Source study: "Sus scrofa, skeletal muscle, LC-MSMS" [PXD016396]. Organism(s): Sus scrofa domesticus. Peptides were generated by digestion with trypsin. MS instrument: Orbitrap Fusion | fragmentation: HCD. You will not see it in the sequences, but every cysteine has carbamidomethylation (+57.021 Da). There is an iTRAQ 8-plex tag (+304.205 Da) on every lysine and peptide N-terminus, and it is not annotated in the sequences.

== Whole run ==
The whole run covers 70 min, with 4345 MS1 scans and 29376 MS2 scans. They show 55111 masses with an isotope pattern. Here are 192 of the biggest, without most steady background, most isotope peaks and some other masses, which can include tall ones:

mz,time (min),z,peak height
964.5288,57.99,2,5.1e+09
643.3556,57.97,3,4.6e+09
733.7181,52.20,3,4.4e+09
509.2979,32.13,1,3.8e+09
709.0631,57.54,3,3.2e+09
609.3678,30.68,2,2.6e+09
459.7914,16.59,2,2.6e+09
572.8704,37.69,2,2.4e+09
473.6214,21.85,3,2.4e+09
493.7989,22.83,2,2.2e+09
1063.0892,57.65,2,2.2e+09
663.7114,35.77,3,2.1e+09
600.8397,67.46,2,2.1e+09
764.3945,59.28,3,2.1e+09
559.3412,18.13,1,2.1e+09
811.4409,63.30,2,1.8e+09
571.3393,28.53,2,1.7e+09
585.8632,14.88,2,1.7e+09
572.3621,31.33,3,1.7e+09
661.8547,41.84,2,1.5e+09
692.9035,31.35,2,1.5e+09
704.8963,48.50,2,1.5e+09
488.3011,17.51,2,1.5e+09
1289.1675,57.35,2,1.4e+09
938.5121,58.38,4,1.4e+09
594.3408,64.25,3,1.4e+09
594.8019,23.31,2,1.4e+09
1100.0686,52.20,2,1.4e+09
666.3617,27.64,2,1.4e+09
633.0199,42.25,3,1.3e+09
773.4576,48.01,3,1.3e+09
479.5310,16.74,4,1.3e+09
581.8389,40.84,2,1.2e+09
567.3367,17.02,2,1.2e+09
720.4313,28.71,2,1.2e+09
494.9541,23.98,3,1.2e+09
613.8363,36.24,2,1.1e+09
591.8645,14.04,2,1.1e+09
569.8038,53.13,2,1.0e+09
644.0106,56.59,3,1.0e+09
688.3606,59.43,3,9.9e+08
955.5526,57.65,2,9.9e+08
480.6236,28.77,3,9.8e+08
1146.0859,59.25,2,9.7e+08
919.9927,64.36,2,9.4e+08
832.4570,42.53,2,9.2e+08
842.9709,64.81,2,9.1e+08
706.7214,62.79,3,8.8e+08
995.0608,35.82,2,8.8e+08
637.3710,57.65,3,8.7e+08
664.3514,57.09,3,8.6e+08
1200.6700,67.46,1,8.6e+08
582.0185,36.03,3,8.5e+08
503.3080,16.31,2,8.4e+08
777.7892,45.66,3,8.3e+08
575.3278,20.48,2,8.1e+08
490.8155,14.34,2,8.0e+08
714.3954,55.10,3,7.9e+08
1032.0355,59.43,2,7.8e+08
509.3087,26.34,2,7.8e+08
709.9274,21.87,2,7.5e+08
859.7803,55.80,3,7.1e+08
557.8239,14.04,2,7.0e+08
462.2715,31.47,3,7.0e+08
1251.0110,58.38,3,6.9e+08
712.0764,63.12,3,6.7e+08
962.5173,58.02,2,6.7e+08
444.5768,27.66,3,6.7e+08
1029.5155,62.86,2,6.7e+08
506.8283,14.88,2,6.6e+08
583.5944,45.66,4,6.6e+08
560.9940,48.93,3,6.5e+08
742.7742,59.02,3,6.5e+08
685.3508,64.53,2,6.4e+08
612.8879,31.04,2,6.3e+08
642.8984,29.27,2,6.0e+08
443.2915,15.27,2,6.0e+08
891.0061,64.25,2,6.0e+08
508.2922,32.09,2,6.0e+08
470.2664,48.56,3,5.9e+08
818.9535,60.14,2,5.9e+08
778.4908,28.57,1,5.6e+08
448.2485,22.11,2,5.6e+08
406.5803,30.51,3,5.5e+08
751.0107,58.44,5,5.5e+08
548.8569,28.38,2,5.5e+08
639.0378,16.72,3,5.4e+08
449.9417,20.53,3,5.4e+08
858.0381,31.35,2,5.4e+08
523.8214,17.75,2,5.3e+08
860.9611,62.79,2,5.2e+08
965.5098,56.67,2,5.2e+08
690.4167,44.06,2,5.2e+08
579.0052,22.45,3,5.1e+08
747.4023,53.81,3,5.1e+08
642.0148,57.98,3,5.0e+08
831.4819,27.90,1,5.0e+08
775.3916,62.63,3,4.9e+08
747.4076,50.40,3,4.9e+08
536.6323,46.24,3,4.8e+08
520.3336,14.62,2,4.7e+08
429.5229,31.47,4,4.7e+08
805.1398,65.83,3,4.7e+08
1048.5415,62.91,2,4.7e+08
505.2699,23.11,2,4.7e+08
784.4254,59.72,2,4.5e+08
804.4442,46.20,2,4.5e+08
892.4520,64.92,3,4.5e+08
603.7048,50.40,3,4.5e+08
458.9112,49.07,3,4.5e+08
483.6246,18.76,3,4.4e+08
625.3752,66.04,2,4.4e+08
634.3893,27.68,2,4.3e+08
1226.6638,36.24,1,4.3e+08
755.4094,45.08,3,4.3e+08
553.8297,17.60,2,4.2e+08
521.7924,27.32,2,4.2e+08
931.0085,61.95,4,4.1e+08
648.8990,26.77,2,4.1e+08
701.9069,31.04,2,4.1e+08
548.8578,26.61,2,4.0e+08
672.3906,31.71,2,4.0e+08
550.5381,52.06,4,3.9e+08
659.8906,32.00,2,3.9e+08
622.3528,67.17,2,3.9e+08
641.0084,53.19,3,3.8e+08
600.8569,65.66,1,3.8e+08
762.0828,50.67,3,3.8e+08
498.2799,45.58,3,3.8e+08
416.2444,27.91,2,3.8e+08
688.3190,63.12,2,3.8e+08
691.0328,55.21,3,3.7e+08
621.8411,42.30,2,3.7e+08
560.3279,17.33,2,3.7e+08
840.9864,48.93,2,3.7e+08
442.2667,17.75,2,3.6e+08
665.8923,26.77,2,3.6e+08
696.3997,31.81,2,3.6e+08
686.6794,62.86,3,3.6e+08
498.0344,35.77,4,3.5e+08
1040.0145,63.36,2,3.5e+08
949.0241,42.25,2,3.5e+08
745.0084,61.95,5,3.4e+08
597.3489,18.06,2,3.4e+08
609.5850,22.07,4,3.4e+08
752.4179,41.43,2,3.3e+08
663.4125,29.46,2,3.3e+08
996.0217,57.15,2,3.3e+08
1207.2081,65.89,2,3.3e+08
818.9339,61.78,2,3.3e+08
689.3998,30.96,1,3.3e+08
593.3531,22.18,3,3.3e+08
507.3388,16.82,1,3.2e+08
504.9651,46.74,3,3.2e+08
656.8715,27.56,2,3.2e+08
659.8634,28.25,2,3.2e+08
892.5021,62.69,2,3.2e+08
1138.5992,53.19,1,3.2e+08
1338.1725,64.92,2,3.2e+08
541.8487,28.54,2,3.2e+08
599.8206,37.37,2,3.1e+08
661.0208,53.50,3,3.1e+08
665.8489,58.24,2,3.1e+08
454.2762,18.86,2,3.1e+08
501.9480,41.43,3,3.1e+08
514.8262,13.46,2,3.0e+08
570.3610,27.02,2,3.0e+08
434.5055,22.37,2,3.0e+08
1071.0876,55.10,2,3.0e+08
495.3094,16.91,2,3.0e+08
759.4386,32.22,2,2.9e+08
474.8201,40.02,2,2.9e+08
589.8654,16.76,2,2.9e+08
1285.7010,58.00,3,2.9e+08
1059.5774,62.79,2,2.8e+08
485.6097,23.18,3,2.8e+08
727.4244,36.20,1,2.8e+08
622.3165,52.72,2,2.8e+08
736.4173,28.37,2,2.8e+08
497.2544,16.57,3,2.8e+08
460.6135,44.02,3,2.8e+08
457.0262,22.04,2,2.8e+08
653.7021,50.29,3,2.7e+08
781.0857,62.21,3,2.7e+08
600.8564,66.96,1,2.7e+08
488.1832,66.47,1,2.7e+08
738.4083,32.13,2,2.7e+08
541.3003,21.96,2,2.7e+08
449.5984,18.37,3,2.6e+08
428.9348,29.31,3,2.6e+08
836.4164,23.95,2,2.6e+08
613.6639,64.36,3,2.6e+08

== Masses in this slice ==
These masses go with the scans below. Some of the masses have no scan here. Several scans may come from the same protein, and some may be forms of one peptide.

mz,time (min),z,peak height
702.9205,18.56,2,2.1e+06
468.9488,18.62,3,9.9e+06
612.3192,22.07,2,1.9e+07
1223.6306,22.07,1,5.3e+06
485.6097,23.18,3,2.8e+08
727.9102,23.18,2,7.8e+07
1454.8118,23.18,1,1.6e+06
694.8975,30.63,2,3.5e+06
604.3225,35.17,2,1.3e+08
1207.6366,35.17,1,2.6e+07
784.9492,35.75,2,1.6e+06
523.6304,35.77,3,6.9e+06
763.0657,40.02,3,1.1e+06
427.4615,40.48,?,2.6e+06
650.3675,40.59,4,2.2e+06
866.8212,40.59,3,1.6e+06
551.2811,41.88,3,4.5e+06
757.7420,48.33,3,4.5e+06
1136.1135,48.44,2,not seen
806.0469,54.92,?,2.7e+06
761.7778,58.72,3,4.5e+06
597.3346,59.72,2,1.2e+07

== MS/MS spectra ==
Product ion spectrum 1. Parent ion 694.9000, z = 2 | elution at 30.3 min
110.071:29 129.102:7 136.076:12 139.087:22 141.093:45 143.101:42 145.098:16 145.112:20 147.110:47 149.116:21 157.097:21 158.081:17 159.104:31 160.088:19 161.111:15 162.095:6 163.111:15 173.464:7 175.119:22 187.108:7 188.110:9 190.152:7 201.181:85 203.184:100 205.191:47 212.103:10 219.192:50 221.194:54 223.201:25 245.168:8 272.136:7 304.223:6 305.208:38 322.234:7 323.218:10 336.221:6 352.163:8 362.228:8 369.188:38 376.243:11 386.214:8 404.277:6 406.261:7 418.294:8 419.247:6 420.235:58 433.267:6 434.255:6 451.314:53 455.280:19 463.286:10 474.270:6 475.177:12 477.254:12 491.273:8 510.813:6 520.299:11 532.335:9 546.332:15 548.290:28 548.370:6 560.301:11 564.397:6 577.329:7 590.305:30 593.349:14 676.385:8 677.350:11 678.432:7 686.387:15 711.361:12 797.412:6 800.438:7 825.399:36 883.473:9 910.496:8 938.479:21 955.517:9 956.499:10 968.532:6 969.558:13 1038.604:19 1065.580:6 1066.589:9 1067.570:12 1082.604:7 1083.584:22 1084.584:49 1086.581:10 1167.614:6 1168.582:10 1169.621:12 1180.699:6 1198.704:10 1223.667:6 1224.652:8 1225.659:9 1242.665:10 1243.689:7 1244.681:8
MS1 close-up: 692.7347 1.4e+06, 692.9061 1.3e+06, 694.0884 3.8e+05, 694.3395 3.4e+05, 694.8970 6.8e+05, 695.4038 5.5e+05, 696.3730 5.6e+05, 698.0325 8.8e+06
Top hit: DGAYNIK
Estimated confidence: 0.99
Also possible: none close
From: Fascin (FSCN1, A0A4X1TNB7)
Fragment annotation:
y1: 451.314
y2: 564.397
y3: 678.432
y6: 969.558
b1: 420.235
b2: 477.254
b3: 548.290
b4: 711.361
b5: 825.399
b6: 938.479
a3: 520.299
precursor-NH3 2+: 686.387
Imm-Y: 136.076
tag ion: 305.208

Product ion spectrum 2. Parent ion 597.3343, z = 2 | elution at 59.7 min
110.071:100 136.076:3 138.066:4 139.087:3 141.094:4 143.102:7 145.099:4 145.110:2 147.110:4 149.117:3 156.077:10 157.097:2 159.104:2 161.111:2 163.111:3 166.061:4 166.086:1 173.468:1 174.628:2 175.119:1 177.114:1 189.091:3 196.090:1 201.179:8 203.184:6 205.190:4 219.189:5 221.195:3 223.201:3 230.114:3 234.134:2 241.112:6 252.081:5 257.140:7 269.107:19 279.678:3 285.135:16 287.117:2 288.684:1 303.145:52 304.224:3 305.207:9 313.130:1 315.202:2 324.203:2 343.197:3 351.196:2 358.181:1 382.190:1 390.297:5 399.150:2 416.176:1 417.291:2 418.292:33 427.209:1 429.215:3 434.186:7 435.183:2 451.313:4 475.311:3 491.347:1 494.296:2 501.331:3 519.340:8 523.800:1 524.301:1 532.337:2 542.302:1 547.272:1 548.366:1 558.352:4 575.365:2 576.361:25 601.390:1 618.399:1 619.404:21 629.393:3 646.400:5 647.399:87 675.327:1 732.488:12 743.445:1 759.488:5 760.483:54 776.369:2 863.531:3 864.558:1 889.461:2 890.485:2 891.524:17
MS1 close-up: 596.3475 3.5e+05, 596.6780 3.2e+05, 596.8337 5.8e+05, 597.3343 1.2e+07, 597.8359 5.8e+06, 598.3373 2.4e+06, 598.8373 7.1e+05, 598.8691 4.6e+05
Top hit: LTGAIMHF
Estimated confidence: 0.99
Also possible: none close
From: Myosin-7 (MYH7, P79293)
Fragment annotation:
y1: 166.086
y2: 303.145
y3: 434.186
y4: 547.272
y6: 675.327
y7: 776.369
b1: 418.292
b2: 519.340
b3: 576.361
b4: 647.399
b5: 760.483
b6: 891.524
y2-H2O: 285.135
y3-H2O: 416.176
b2-H2O: 501.331
b3-H2O: 558.352
b4-H2O: 629.393
a1: 390.297
a2: 491.347
a3: 548.366
a4: 619.404
a5: 732.488
a6: 863.531
TGA internal: 230.114
MH-CO internal: 241.112
MH internal: 269.107
TGAI internal: 343.197
IMH internal: 382.190
Imm-H: 110.071

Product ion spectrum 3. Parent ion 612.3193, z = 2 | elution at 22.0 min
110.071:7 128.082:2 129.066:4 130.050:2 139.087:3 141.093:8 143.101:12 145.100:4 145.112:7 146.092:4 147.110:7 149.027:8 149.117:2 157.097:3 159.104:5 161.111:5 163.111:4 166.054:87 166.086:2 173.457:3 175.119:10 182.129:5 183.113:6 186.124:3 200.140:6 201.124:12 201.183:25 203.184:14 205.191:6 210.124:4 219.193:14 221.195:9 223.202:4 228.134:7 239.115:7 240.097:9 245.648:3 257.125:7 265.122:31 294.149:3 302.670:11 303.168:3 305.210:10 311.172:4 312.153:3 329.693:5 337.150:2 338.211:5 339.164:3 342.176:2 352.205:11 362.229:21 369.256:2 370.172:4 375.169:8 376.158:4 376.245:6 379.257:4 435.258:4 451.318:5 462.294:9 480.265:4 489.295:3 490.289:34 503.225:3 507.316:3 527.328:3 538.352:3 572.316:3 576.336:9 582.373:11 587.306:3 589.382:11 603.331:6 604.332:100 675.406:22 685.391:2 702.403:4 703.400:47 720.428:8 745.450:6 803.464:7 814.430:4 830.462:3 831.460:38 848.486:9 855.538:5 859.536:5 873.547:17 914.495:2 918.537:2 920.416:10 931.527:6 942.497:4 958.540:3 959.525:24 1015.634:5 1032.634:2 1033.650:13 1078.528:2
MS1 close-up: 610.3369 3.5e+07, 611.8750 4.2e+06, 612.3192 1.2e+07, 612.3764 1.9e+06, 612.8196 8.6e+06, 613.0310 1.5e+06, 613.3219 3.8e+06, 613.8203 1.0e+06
Top hit: GQNVQQVM(+15.99)
Estimated confidence: 0.99
Also possible: none close
From: Myosin-7 (MYH7, P79293)
Fragment annotation:
y1: 166.054
y2: 265.122
b1: 362.229
b2: 490.289
b3: 604.332
b4: 703.400
b5: 831.460
b6: 959.525
y2-CH4SO: 201.124
y3-H2O: 375.169
y3-NH3: 376.158
y4-H2O: 503.225
b3-NH3: 587.306
b4-H2O: 685.391
b5-NH3: 814.430
b6-NH3: 942.497
a2: 462.294
a3: 576.336
a4: 675.406
a5: 803.464
a6: 931.527
VQ-CO internal: 200.140
VQ internal: 228.134
QQ internal: 257.125
QNV internal: 342.176
tag ion: 305.210

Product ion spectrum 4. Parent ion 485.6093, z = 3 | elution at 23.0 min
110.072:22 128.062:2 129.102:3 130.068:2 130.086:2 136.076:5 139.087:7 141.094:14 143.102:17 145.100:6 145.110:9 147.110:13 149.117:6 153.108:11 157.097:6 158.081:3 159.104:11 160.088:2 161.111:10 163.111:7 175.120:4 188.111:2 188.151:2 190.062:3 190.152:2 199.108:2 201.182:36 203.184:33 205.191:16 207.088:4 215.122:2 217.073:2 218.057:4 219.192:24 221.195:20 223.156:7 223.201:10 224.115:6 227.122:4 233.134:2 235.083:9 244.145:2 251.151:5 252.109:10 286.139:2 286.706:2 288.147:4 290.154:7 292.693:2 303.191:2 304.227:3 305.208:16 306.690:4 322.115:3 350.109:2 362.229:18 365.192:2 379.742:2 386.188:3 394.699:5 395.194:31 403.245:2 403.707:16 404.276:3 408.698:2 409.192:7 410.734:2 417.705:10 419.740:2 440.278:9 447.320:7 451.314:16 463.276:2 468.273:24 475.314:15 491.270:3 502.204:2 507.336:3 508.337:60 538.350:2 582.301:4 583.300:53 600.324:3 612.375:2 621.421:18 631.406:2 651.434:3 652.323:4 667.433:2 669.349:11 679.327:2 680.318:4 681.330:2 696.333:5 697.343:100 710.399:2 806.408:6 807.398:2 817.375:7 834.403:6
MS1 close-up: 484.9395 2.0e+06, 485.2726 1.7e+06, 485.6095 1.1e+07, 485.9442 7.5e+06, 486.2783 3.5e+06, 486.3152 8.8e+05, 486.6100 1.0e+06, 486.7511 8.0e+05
Top hit: YDNHLGK
Estimated confidence: 0.99
Also possible: none close
From: Myosin-7 (MYH7, P79293)
Fragment annotation:
y1: 451.314
y2: 508.337
y3: 621.421
y4 2+: 379.742
b1: 468.273
b2: 583.300
b3: 697.343
b4: 834.403
b4 2+: 417.705
b3-H2O: 679.327
b3-NH3: 680.318
b4-NH3: 817.375
b4-H2O 2+: 408.698
b4-NH3 2+: 409.192
a1: 440.278
a3: 669.349
a4: 806.408
NHL internal: 365.192
Imm-H: 110.072
Imm-Y: 136.076

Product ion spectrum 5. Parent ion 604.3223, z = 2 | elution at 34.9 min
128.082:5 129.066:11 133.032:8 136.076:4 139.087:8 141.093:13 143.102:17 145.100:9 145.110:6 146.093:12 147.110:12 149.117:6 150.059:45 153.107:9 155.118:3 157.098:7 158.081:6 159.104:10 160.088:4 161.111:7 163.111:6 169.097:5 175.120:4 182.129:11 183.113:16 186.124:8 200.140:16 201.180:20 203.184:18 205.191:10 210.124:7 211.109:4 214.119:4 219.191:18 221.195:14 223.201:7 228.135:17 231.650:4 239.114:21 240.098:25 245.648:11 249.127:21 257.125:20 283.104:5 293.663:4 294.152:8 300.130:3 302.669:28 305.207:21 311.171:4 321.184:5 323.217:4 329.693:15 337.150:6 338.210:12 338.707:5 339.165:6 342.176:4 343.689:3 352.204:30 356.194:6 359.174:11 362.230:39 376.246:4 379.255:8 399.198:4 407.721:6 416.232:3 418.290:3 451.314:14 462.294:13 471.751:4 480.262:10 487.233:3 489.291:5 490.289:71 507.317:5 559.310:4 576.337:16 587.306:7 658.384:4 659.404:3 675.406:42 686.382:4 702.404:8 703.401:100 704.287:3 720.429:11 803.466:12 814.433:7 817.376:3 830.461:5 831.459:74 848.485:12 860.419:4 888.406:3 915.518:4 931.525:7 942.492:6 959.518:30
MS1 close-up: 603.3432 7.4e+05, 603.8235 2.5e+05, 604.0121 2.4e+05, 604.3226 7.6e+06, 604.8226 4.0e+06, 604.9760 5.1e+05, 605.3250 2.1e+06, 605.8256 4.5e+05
Against scan 3, the neutral mass is about 15.99 Da lighter. Recurring here: that scan's b1, b2, b4, b5 and b6. Shifted by that mass: that scan's y1 to 150.059, y2 to 249.127.
Top hit: GQNVQQVM
Estimated confidence: 0.99
Also possible: none close
From: Myosin-7 (MYH7, P79293)
Fragment annotation:
y1: 150.059
y2: 249.127
b1: 362.230
b2: 490.289
b4: 703.401
b5: 831.459
b6: 959.518
y3-H2O: 359.174
y4-H2O: 487.233
b3-NH3: 587.306
b4-NH3: 686.382
b5-NH3: 814.433
b6-NH3: 942.492
a2: 462.294
a3: 576.337
a4: 675.406
a5: 803.466
a6: 931.525
QNV internal: 342.176
VQQ internal: 356.194

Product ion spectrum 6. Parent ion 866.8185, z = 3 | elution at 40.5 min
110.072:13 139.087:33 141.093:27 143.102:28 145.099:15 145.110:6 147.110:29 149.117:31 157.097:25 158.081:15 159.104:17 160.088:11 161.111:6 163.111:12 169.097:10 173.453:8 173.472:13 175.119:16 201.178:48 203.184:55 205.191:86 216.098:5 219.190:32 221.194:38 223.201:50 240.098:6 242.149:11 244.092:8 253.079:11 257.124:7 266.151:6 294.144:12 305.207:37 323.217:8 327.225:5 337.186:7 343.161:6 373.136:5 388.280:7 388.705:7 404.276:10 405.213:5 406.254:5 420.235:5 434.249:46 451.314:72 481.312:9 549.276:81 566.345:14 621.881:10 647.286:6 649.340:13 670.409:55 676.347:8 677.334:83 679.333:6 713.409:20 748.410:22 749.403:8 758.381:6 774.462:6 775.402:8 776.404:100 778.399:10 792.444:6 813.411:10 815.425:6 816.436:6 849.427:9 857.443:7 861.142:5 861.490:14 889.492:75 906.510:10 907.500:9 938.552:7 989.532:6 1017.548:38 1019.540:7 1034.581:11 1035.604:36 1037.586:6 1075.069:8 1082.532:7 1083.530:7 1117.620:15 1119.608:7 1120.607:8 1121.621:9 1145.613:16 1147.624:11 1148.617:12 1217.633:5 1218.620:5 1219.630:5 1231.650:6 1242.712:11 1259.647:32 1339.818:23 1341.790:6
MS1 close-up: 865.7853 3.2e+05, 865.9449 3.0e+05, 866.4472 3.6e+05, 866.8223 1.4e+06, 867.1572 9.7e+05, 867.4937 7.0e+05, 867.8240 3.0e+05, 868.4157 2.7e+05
Top hit: EDQVLQQNPPKFDK
Estimated confidence: 0.99
Also possible: none close
From: Myosin-7 (MYH7, P79293)
Fragment annotation:
y1: 451.314
y2: 566.345
y3: 713.409
y5 2+: 621.881
y6: 1339.818
y6 2+: 670.409
b1: 434.249
b2: 549.276
b3: 677.334
b4: 776.404
b5: 889.492
b6: 1017.548
b7: 1145.613
b8: 1259.647
b4-H2O: 758.381
a1: 406.254
a3: 649.340
a4: 748.410
a5: 861.490
a8: 1231.650
precursor-NH3 3+: 861.142
DQV internal: 343.161

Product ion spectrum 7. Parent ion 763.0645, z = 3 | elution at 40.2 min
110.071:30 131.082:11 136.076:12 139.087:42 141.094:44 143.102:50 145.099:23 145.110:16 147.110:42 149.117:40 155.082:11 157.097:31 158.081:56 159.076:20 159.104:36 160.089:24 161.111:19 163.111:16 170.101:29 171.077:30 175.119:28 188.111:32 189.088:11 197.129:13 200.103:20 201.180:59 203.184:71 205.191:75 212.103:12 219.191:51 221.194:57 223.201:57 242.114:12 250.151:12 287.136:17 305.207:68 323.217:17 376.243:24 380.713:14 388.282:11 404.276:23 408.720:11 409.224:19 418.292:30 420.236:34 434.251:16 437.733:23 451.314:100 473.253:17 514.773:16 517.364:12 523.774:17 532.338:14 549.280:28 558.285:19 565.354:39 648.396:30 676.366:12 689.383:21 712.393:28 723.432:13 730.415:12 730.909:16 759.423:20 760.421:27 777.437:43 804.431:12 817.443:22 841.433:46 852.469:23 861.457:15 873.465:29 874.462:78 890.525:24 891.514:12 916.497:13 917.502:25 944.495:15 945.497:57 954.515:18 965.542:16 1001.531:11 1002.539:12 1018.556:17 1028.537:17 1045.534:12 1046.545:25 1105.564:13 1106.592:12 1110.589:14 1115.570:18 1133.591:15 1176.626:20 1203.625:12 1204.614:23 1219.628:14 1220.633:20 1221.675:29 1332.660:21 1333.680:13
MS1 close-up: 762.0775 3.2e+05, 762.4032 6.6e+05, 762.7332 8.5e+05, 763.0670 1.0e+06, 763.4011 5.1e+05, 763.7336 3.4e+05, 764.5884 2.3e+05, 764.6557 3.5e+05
Top hit: LEEAGGASSVQIEM(+15.99)NK
Estimated confidence: 0.90
Also possible: none close
From: a variant or close relative of Myosin-7 (MYH7, P79293)
Fragment annotation:
y1: 451.314
y2: 565.354
y3: 712.393
y4: 841.433
y5: 954.515
b1: 418.292
b3: 676.366
b5: 804.431
b6: 861.457
b11: 1333.680
y3-CH4SO: 648.396
y4-CH4SO: 777.437
tag ion: 305.207

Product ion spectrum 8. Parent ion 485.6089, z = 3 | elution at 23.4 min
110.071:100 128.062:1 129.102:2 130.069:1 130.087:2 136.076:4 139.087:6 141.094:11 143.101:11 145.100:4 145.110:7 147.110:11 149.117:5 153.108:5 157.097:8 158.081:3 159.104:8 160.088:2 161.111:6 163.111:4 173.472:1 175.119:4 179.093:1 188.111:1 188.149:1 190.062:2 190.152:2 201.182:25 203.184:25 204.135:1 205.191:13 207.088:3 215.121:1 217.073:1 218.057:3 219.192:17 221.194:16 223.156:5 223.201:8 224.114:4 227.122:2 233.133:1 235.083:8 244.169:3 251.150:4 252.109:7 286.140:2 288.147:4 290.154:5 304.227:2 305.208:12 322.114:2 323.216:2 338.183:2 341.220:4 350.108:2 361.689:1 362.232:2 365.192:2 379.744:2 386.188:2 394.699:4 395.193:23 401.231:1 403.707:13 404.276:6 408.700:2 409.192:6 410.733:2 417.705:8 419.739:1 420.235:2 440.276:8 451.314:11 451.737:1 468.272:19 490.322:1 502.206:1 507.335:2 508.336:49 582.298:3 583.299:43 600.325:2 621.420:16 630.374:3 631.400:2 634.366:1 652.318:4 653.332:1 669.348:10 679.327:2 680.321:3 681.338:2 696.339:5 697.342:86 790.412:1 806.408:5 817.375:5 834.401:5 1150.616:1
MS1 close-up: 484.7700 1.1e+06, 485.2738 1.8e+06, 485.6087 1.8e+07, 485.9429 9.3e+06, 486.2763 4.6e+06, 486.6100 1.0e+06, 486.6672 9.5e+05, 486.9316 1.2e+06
Same precursor as scan 4 and at about the same time. The peaks in common include scan 4's b2, b3, b4, b4 2+, y1, y2, y3 and y4 2+.
Top hit: YDNHLGK
Estimated confidence: 0.99
Also possible: none close
From: Myosin-7 (MYH7, P79293)
Fragment annotation:
y1: 451.314
y2: 508.336
y3: 621.420
y4 2+: 379.744
b1: 468.272
b2: 583.299
b3: 697.342
b4: 834.401
b4 2+: 417.705
y2-H2O: 490.322
b3-H2O: 679.327
b3-NH3: 680.321
b4-NH3: 817.375
b4-H2O 2+: 408.700
b4-NH3 2+: 409.192
a1: 440.276
a3: 669.348
a4: 806.408
HL-CO internal: 223.156
NH-CO internal: 224.114
HL internal: 251.150
NH internal: 252.109
NHL internal: 365.192
Imm-H: 110.071
Imm-Y: 136.076
tag ion: 305.208

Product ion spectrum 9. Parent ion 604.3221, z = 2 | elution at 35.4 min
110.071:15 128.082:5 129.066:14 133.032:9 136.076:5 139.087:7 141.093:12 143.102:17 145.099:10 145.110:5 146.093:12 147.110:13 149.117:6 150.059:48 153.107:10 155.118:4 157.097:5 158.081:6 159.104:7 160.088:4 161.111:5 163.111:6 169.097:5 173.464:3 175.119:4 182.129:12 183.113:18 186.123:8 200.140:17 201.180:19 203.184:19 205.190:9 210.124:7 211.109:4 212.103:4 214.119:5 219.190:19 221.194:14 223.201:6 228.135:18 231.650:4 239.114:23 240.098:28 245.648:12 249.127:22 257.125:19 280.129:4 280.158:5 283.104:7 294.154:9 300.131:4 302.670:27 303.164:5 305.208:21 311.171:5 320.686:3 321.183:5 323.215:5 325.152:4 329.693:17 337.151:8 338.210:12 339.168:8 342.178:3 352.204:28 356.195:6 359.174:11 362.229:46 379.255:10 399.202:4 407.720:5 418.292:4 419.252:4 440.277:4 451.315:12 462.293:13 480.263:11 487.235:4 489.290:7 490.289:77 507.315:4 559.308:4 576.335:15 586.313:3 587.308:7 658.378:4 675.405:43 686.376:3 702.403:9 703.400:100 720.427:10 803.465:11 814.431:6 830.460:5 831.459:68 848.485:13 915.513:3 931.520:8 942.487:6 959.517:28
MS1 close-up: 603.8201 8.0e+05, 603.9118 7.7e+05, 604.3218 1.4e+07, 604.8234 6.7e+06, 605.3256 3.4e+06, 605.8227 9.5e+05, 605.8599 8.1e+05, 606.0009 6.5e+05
Same precursor as scan 5. The peaks in common include that scan's b1, b2, b4, b5, b6, y1 and y2.
Top hit: GQNVQQVM
Estimated confidence: 0.99
Also possible: none close
From: Myosin-7 (MYH7, P79293)
Fragment annotation:
y1: 150.059
y2: 249.127
b1: 362.229
b2: 490.289
b4: 703.400
b5: 831.459
b6: 959.517
y3-H2O: 359.174
b3-NH3: 587.308
b4-NH3: 686.376
b5-NH3: 814.431
b6-NH3: 942.487
a2: 462.293
a3: 576.335
a4: 675.405
a5: 803.465
a6: 931.520
QNV internal: 342.178

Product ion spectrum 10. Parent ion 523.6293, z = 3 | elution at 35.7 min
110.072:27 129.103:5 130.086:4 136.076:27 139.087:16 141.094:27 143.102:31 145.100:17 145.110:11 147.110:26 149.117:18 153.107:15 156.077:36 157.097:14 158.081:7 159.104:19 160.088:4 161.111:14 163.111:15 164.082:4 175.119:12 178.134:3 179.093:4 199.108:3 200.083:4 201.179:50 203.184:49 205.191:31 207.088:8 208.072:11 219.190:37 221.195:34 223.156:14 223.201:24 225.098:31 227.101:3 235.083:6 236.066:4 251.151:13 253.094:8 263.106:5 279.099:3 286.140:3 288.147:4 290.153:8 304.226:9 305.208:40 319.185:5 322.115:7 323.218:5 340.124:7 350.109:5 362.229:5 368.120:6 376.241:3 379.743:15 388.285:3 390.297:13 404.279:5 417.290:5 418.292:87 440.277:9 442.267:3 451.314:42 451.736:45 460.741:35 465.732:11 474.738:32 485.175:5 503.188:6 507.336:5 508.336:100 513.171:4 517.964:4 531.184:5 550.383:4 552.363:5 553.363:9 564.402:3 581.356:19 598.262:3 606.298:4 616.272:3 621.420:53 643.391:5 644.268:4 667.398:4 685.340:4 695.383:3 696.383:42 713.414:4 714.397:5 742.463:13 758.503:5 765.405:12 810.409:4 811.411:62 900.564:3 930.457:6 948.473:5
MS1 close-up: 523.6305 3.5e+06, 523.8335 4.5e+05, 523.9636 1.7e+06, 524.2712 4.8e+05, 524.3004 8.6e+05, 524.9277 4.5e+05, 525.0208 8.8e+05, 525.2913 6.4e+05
Compared with scan 4, this peptide measures about 114.06 Da heavier. Recurring here: that scan's y1, y2, y3 and y4 2+. Moved by the same mass, divided by the ion's charge: that scan's b3 to 811.411 (b4 here), b4 to 948.473 (b5 here), b4 2+ to 474.738 (b5 2+ here).
Top hit: LYDN(+0.98)HLGK
Estimated confidence: 0.99
Also possible: none close
From: Myosin-7 (MYH7, P79293)
Fragment annotation:
y1: 451.314
y2: 508.336
y3: 621.420
y4 2+: 379.743
b1: 418.292
b2: 581.356
b3: 696.383
b4: 811.411
b5: 948.473
b5 2+: 474.738
b5-H2O: 930.457
b5-H2O 2+: 465.732
a1: 390.297
a2: 553.363
DN(+0.98)H internal: 368.120
YDN(+0.98)H internal: 531.184
Imm-H: 110.072
Imm-Y: 136.076

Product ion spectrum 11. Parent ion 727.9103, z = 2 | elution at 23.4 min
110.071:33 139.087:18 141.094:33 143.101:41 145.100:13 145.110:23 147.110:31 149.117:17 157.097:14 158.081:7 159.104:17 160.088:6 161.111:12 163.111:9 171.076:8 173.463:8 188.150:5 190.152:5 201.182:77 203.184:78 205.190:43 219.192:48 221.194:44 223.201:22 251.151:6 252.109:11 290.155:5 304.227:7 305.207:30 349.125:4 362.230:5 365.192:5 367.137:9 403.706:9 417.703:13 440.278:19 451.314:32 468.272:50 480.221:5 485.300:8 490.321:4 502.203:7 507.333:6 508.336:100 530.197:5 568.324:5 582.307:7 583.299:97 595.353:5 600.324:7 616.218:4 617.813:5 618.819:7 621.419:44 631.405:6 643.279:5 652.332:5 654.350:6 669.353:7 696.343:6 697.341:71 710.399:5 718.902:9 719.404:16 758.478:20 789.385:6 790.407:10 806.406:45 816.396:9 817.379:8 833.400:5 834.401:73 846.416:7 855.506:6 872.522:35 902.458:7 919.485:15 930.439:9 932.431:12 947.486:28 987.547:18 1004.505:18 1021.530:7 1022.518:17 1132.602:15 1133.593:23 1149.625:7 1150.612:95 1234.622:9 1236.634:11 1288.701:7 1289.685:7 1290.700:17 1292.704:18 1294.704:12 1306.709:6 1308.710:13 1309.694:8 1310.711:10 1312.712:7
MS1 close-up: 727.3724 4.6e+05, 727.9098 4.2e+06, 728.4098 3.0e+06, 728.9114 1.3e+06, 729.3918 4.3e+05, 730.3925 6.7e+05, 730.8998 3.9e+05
The same neutral mass as scan 4, at another charge and at about the same time. Recurring here: scan 4's b1, b2, b3, b4, b4 2+, y1, y2 and y3.
Top hit: YDNHLGK
Estimated confidence: 0.99
Also possible: none close
From: Myosin-7 (MYH7, P79293)
Fragment annotation:
y1: 451.314
y2: 508.336
y3: 621.419
y4: 758.478
y5: 872.522
y6: 987.547
b1: 468.272
b2: 583.299
b3: 697.341
b4: 834.401
b4 2+: 417.703
b5: 947.486
b6: 1004.505
b4-H2O: 816.396
b4-NH3: 817.379
a1: 440.278
a3: 669.353
a4: 806.406
a5: 919.485
precursor-H2O 2+: 718.902
NHL internal: 365.192
Imm-H: 110.071

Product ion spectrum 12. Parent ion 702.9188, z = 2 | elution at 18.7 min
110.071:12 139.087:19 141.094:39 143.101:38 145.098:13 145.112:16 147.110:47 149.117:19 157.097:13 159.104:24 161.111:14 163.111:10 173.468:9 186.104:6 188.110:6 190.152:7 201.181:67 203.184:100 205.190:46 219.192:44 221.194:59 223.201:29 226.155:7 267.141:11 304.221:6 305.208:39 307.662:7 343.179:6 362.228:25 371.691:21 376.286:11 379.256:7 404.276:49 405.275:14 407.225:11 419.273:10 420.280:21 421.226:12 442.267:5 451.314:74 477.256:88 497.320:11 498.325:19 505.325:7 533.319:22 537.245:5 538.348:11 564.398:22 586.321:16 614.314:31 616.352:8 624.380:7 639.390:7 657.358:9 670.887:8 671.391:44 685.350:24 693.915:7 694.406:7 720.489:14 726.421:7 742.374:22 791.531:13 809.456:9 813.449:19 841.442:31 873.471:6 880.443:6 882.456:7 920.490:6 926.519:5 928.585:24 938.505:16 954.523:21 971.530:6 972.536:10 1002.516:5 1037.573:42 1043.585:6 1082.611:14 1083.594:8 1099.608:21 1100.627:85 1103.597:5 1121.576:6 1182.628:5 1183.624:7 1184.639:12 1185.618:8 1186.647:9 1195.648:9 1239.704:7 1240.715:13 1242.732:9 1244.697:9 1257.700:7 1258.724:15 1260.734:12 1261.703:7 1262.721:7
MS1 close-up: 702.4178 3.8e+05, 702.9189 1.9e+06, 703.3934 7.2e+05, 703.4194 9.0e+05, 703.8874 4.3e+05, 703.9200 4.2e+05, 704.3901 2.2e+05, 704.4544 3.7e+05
Top hit: GDHAGVLK
Estimated confidence: 0.99
Also possible: none close
From: Fascin (FSCN1, A0A4X1TNB7)
Fragment annotation:
y1: 451.314
y2: 564.398
y4: 720.489
y5: 791.531
y6: 928.585
b1: 362.228
b2: 477.256
b3: 614.314
b4: 685.350
b4 2+: 343.179
b5: 742.374
b5 2+: 371.691
b6: 841.442
b6 2+: 421.226
b7: 954.523
a3: 586.321
a4: 657.358
a6: 813.449
precursor-H2O 2+: 693.915
precursor-NH3 2+: 694.406
Imm-H: 110.071
tag ion: 305.208

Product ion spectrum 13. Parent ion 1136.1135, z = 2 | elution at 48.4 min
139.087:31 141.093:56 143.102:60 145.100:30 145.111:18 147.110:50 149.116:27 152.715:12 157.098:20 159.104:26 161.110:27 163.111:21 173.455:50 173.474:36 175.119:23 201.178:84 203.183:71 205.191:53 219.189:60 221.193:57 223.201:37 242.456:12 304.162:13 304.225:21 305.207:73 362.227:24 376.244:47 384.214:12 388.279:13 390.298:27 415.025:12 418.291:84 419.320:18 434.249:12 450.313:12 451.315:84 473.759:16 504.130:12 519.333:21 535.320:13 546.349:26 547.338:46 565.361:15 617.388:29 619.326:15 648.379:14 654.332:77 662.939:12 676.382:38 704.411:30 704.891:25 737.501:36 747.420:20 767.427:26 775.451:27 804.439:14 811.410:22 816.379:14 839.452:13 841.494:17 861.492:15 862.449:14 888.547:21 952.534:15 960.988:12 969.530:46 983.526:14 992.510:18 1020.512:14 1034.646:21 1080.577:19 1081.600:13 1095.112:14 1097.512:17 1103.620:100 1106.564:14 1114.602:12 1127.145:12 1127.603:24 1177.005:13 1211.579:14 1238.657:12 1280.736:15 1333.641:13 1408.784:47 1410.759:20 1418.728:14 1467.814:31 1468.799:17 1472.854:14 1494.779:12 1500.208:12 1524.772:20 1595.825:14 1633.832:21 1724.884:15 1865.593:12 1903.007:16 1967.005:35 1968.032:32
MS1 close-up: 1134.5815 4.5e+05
Against scan 7, this peptide measures about 15.96 Da lighter. Recurring here: scan 7's b1, b3, b5, y1 and y2.
Top hit: LEEAGGASSVQIEMNK
Estimated confidence: 0.99
Also possible: none close
From: a variant or close relative of Myosin-7 (MYH7, P79293)
Fragment annotation:
y1: 451.315
y2: 565.361
y10: 1410.759
y12: 1524.772
y13: 1595.825
y14: 1724.884
b1: 418.291
b2: 547.338
b3: 676.382
b4: 747.420
b5: 804.439
b9: 1106.564
a1: 390.298
a3: 648.379
precursor-NH3 2+: 1127.603

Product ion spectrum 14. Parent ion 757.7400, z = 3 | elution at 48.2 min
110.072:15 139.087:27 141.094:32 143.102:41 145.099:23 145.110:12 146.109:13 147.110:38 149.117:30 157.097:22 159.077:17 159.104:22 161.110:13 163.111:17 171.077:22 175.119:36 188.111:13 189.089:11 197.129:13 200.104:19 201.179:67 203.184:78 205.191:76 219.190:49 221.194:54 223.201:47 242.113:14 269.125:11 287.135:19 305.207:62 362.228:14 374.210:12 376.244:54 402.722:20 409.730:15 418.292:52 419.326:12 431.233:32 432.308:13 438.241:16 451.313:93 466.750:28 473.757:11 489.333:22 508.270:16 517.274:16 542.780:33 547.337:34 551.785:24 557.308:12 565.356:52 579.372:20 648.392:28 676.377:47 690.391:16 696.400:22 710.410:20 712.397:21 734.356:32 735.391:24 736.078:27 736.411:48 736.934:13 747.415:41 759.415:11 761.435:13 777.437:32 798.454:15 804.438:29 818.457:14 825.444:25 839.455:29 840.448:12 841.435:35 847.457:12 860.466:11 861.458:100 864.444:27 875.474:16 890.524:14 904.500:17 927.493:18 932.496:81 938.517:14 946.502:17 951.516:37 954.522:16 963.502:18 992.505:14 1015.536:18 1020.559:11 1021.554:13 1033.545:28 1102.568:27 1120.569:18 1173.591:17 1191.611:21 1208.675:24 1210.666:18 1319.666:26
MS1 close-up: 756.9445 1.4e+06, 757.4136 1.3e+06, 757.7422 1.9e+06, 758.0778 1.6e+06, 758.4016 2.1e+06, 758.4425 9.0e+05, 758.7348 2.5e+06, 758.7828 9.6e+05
The same neutral mass as scan 13, in a different charge state and at about the same time. Shared peaks include that scan's b1, b2, b3, b4, b5, y1 and y2.
Top hit: LEEAGGASSVQIEMNK
Estimated confidence: 0.99
Also possible: none close
From: a variant or close relative of Myosin-7 (MYH7, P79293)
Fragment annotation:
y1: 451.313
y2: 565.356
y3: 696.400
y4: 825.444
y5: 938.517
b1: 418.292
b2: 547.337
b3: 676.377
b4: 747.415
b5: 804.438
b6: 861.458
b7: 932.496
a3: 648.392
a7: 904.500

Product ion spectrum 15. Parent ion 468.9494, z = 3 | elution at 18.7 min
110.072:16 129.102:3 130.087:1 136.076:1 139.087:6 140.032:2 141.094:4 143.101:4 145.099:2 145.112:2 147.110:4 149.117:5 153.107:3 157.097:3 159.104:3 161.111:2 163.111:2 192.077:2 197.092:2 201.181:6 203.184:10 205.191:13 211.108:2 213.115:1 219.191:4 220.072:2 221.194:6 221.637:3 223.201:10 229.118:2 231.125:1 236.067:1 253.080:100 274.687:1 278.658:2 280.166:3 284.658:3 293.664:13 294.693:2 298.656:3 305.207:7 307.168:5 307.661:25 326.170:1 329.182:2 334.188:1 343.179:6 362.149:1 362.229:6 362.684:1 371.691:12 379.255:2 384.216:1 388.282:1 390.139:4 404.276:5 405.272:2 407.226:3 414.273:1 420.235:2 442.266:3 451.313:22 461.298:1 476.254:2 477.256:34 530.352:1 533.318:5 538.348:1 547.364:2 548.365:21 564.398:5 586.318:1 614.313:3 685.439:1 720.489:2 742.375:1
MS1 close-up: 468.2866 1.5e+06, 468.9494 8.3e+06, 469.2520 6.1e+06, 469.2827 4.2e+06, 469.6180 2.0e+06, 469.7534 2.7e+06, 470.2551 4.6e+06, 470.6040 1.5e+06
The same neutral mass as scan 12, in a different charge state and at about the same time. Shared peaks include scan 12's b2, b3, b4 2+, b5, b5 2+, y1, y2 and y4.
Top hit: GDHAGVLK
Estimated confidence: 0.99
Also possible: none close
From: Fascin (FSCN1, A0A4X1TNB7)
Fragment annotation:
y1: 451.313
y2: 564.398
y4: 720.489
b1: 362.229
b2: 477.256
b3: 614.313
b3 2+: 307.661
b4 2+: 343.179
b5: 742.375
b5 2+: 371.691
y2-NH3: 547.364
b3-H2O 2+: 298.656
b5-H2O 2+: 362.684
a3: 586.318
Imm-H: 110.072

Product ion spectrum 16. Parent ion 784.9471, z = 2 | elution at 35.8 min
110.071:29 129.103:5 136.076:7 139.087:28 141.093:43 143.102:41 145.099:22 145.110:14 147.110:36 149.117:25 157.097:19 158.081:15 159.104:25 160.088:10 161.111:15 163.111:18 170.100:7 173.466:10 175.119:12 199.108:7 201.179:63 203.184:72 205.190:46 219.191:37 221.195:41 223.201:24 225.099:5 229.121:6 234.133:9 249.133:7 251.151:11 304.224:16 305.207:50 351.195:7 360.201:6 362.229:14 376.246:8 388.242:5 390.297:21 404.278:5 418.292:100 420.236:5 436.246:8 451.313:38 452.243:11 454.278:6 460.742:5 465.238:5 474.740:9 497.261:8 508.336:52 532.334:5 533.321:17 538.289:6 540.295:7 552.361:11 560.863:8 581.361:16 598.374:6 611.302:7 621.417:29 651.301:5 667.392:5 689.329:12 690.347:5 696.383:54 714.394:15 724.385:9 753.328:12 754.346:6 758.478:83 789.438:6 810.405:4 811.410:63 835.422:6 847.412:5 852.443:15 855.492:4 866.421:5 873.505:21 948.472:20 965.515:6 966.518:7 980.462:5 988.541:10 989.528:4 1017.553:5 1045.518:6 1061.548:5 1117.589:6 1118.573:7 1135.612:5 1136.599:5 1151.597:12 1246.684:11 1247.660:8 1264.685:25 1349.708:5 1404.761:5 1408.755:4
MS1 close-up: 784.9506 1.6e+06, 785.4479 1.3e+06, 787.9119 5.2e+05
Same neutral mass as scan 10, in a different charge state and at about the same time. The peaks in common include scan 10's b2, b3, b4, b5, b5 2+, y1, y2 and y3.
Top hit: LYDN(+0.98)HLGK
Estimated confidence: 0.99
Also possible: none close
From: Myosin-7 (MYH7, P79293)
Fragment annotation:
y1: 451.313
y2: 508.336
y3: 621.417
y4: 758.478
y5: 873.505
y6: 988.541
y7: 1151.597
b1: 418.292
b2: 581.361
b3: 696.383
b4: 811.410
b5: 948.472
b5 2+: 474.740
b6: 1061.548
b7: 1118.573
a1: 390.297
Imm-H: 110.071
Imm-Y: 136.076

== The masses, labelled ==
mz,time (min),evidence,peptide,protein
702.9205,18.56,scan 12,GDHAGVLK,FSCN1
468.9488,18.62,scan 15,GDHAGVLK,FSCN1
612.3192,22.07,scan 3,GQNVQQVM(+15.99),MYH7
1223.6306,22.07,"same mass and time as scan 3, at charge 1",GQNVQQVM(+15.99),MYH7
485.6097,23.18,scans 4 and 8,YDNHLGK,MYH7
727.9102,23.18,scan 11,YDNHLGK,MYH7
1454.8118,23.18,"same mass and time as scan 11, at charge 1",YDNHLGK,MYH7
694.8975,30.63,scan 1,DGAYNIK,FSCN1
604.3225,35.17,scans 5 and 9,GQNVQQVM,MYH7
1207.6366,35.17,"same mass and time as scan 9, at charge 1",GQNVQQVM,MYH7
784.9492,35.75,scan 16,LYDN(+0.98)HLGK,MYH7
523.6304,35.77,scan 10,LYDN(+0.98)HLGK,MYH7
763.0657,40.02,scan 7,LEEAGGASSVQIEM(+15.99)NK,a variant or close relative of MYH7
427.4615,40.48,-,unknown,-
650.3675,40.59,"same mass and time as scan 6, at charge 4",EDQVLQQNPPKFDK,MYH7
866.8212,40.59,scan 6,EDQVLQQNPPKFDK,MYH7
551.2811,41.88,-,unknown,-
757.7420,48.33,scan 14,LEEAGGASSVQIEMNK,a variant or close relative of MYH7
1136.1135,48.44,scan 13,LEEAGGASSVQIEMNK,a variant or close relative of MYH7
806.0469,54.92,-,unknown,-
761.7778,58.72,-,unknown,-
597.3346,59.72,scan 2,LTGAIMHF,MYH7

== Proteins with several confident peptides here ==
- Scans 1, 12 and 15: 2 peptides of Fascin (FSCN1, A0A4X1TNB7). These scans cover residues 420-426 and 472-479 of its 547 residues.
- Scans 2, 3, 4, 5, 6, 7, 8, 9, 10, 11, 13, 14 and 16: 6 peptides of Myosin-7 (MYH7, P79293) or of its close relatives.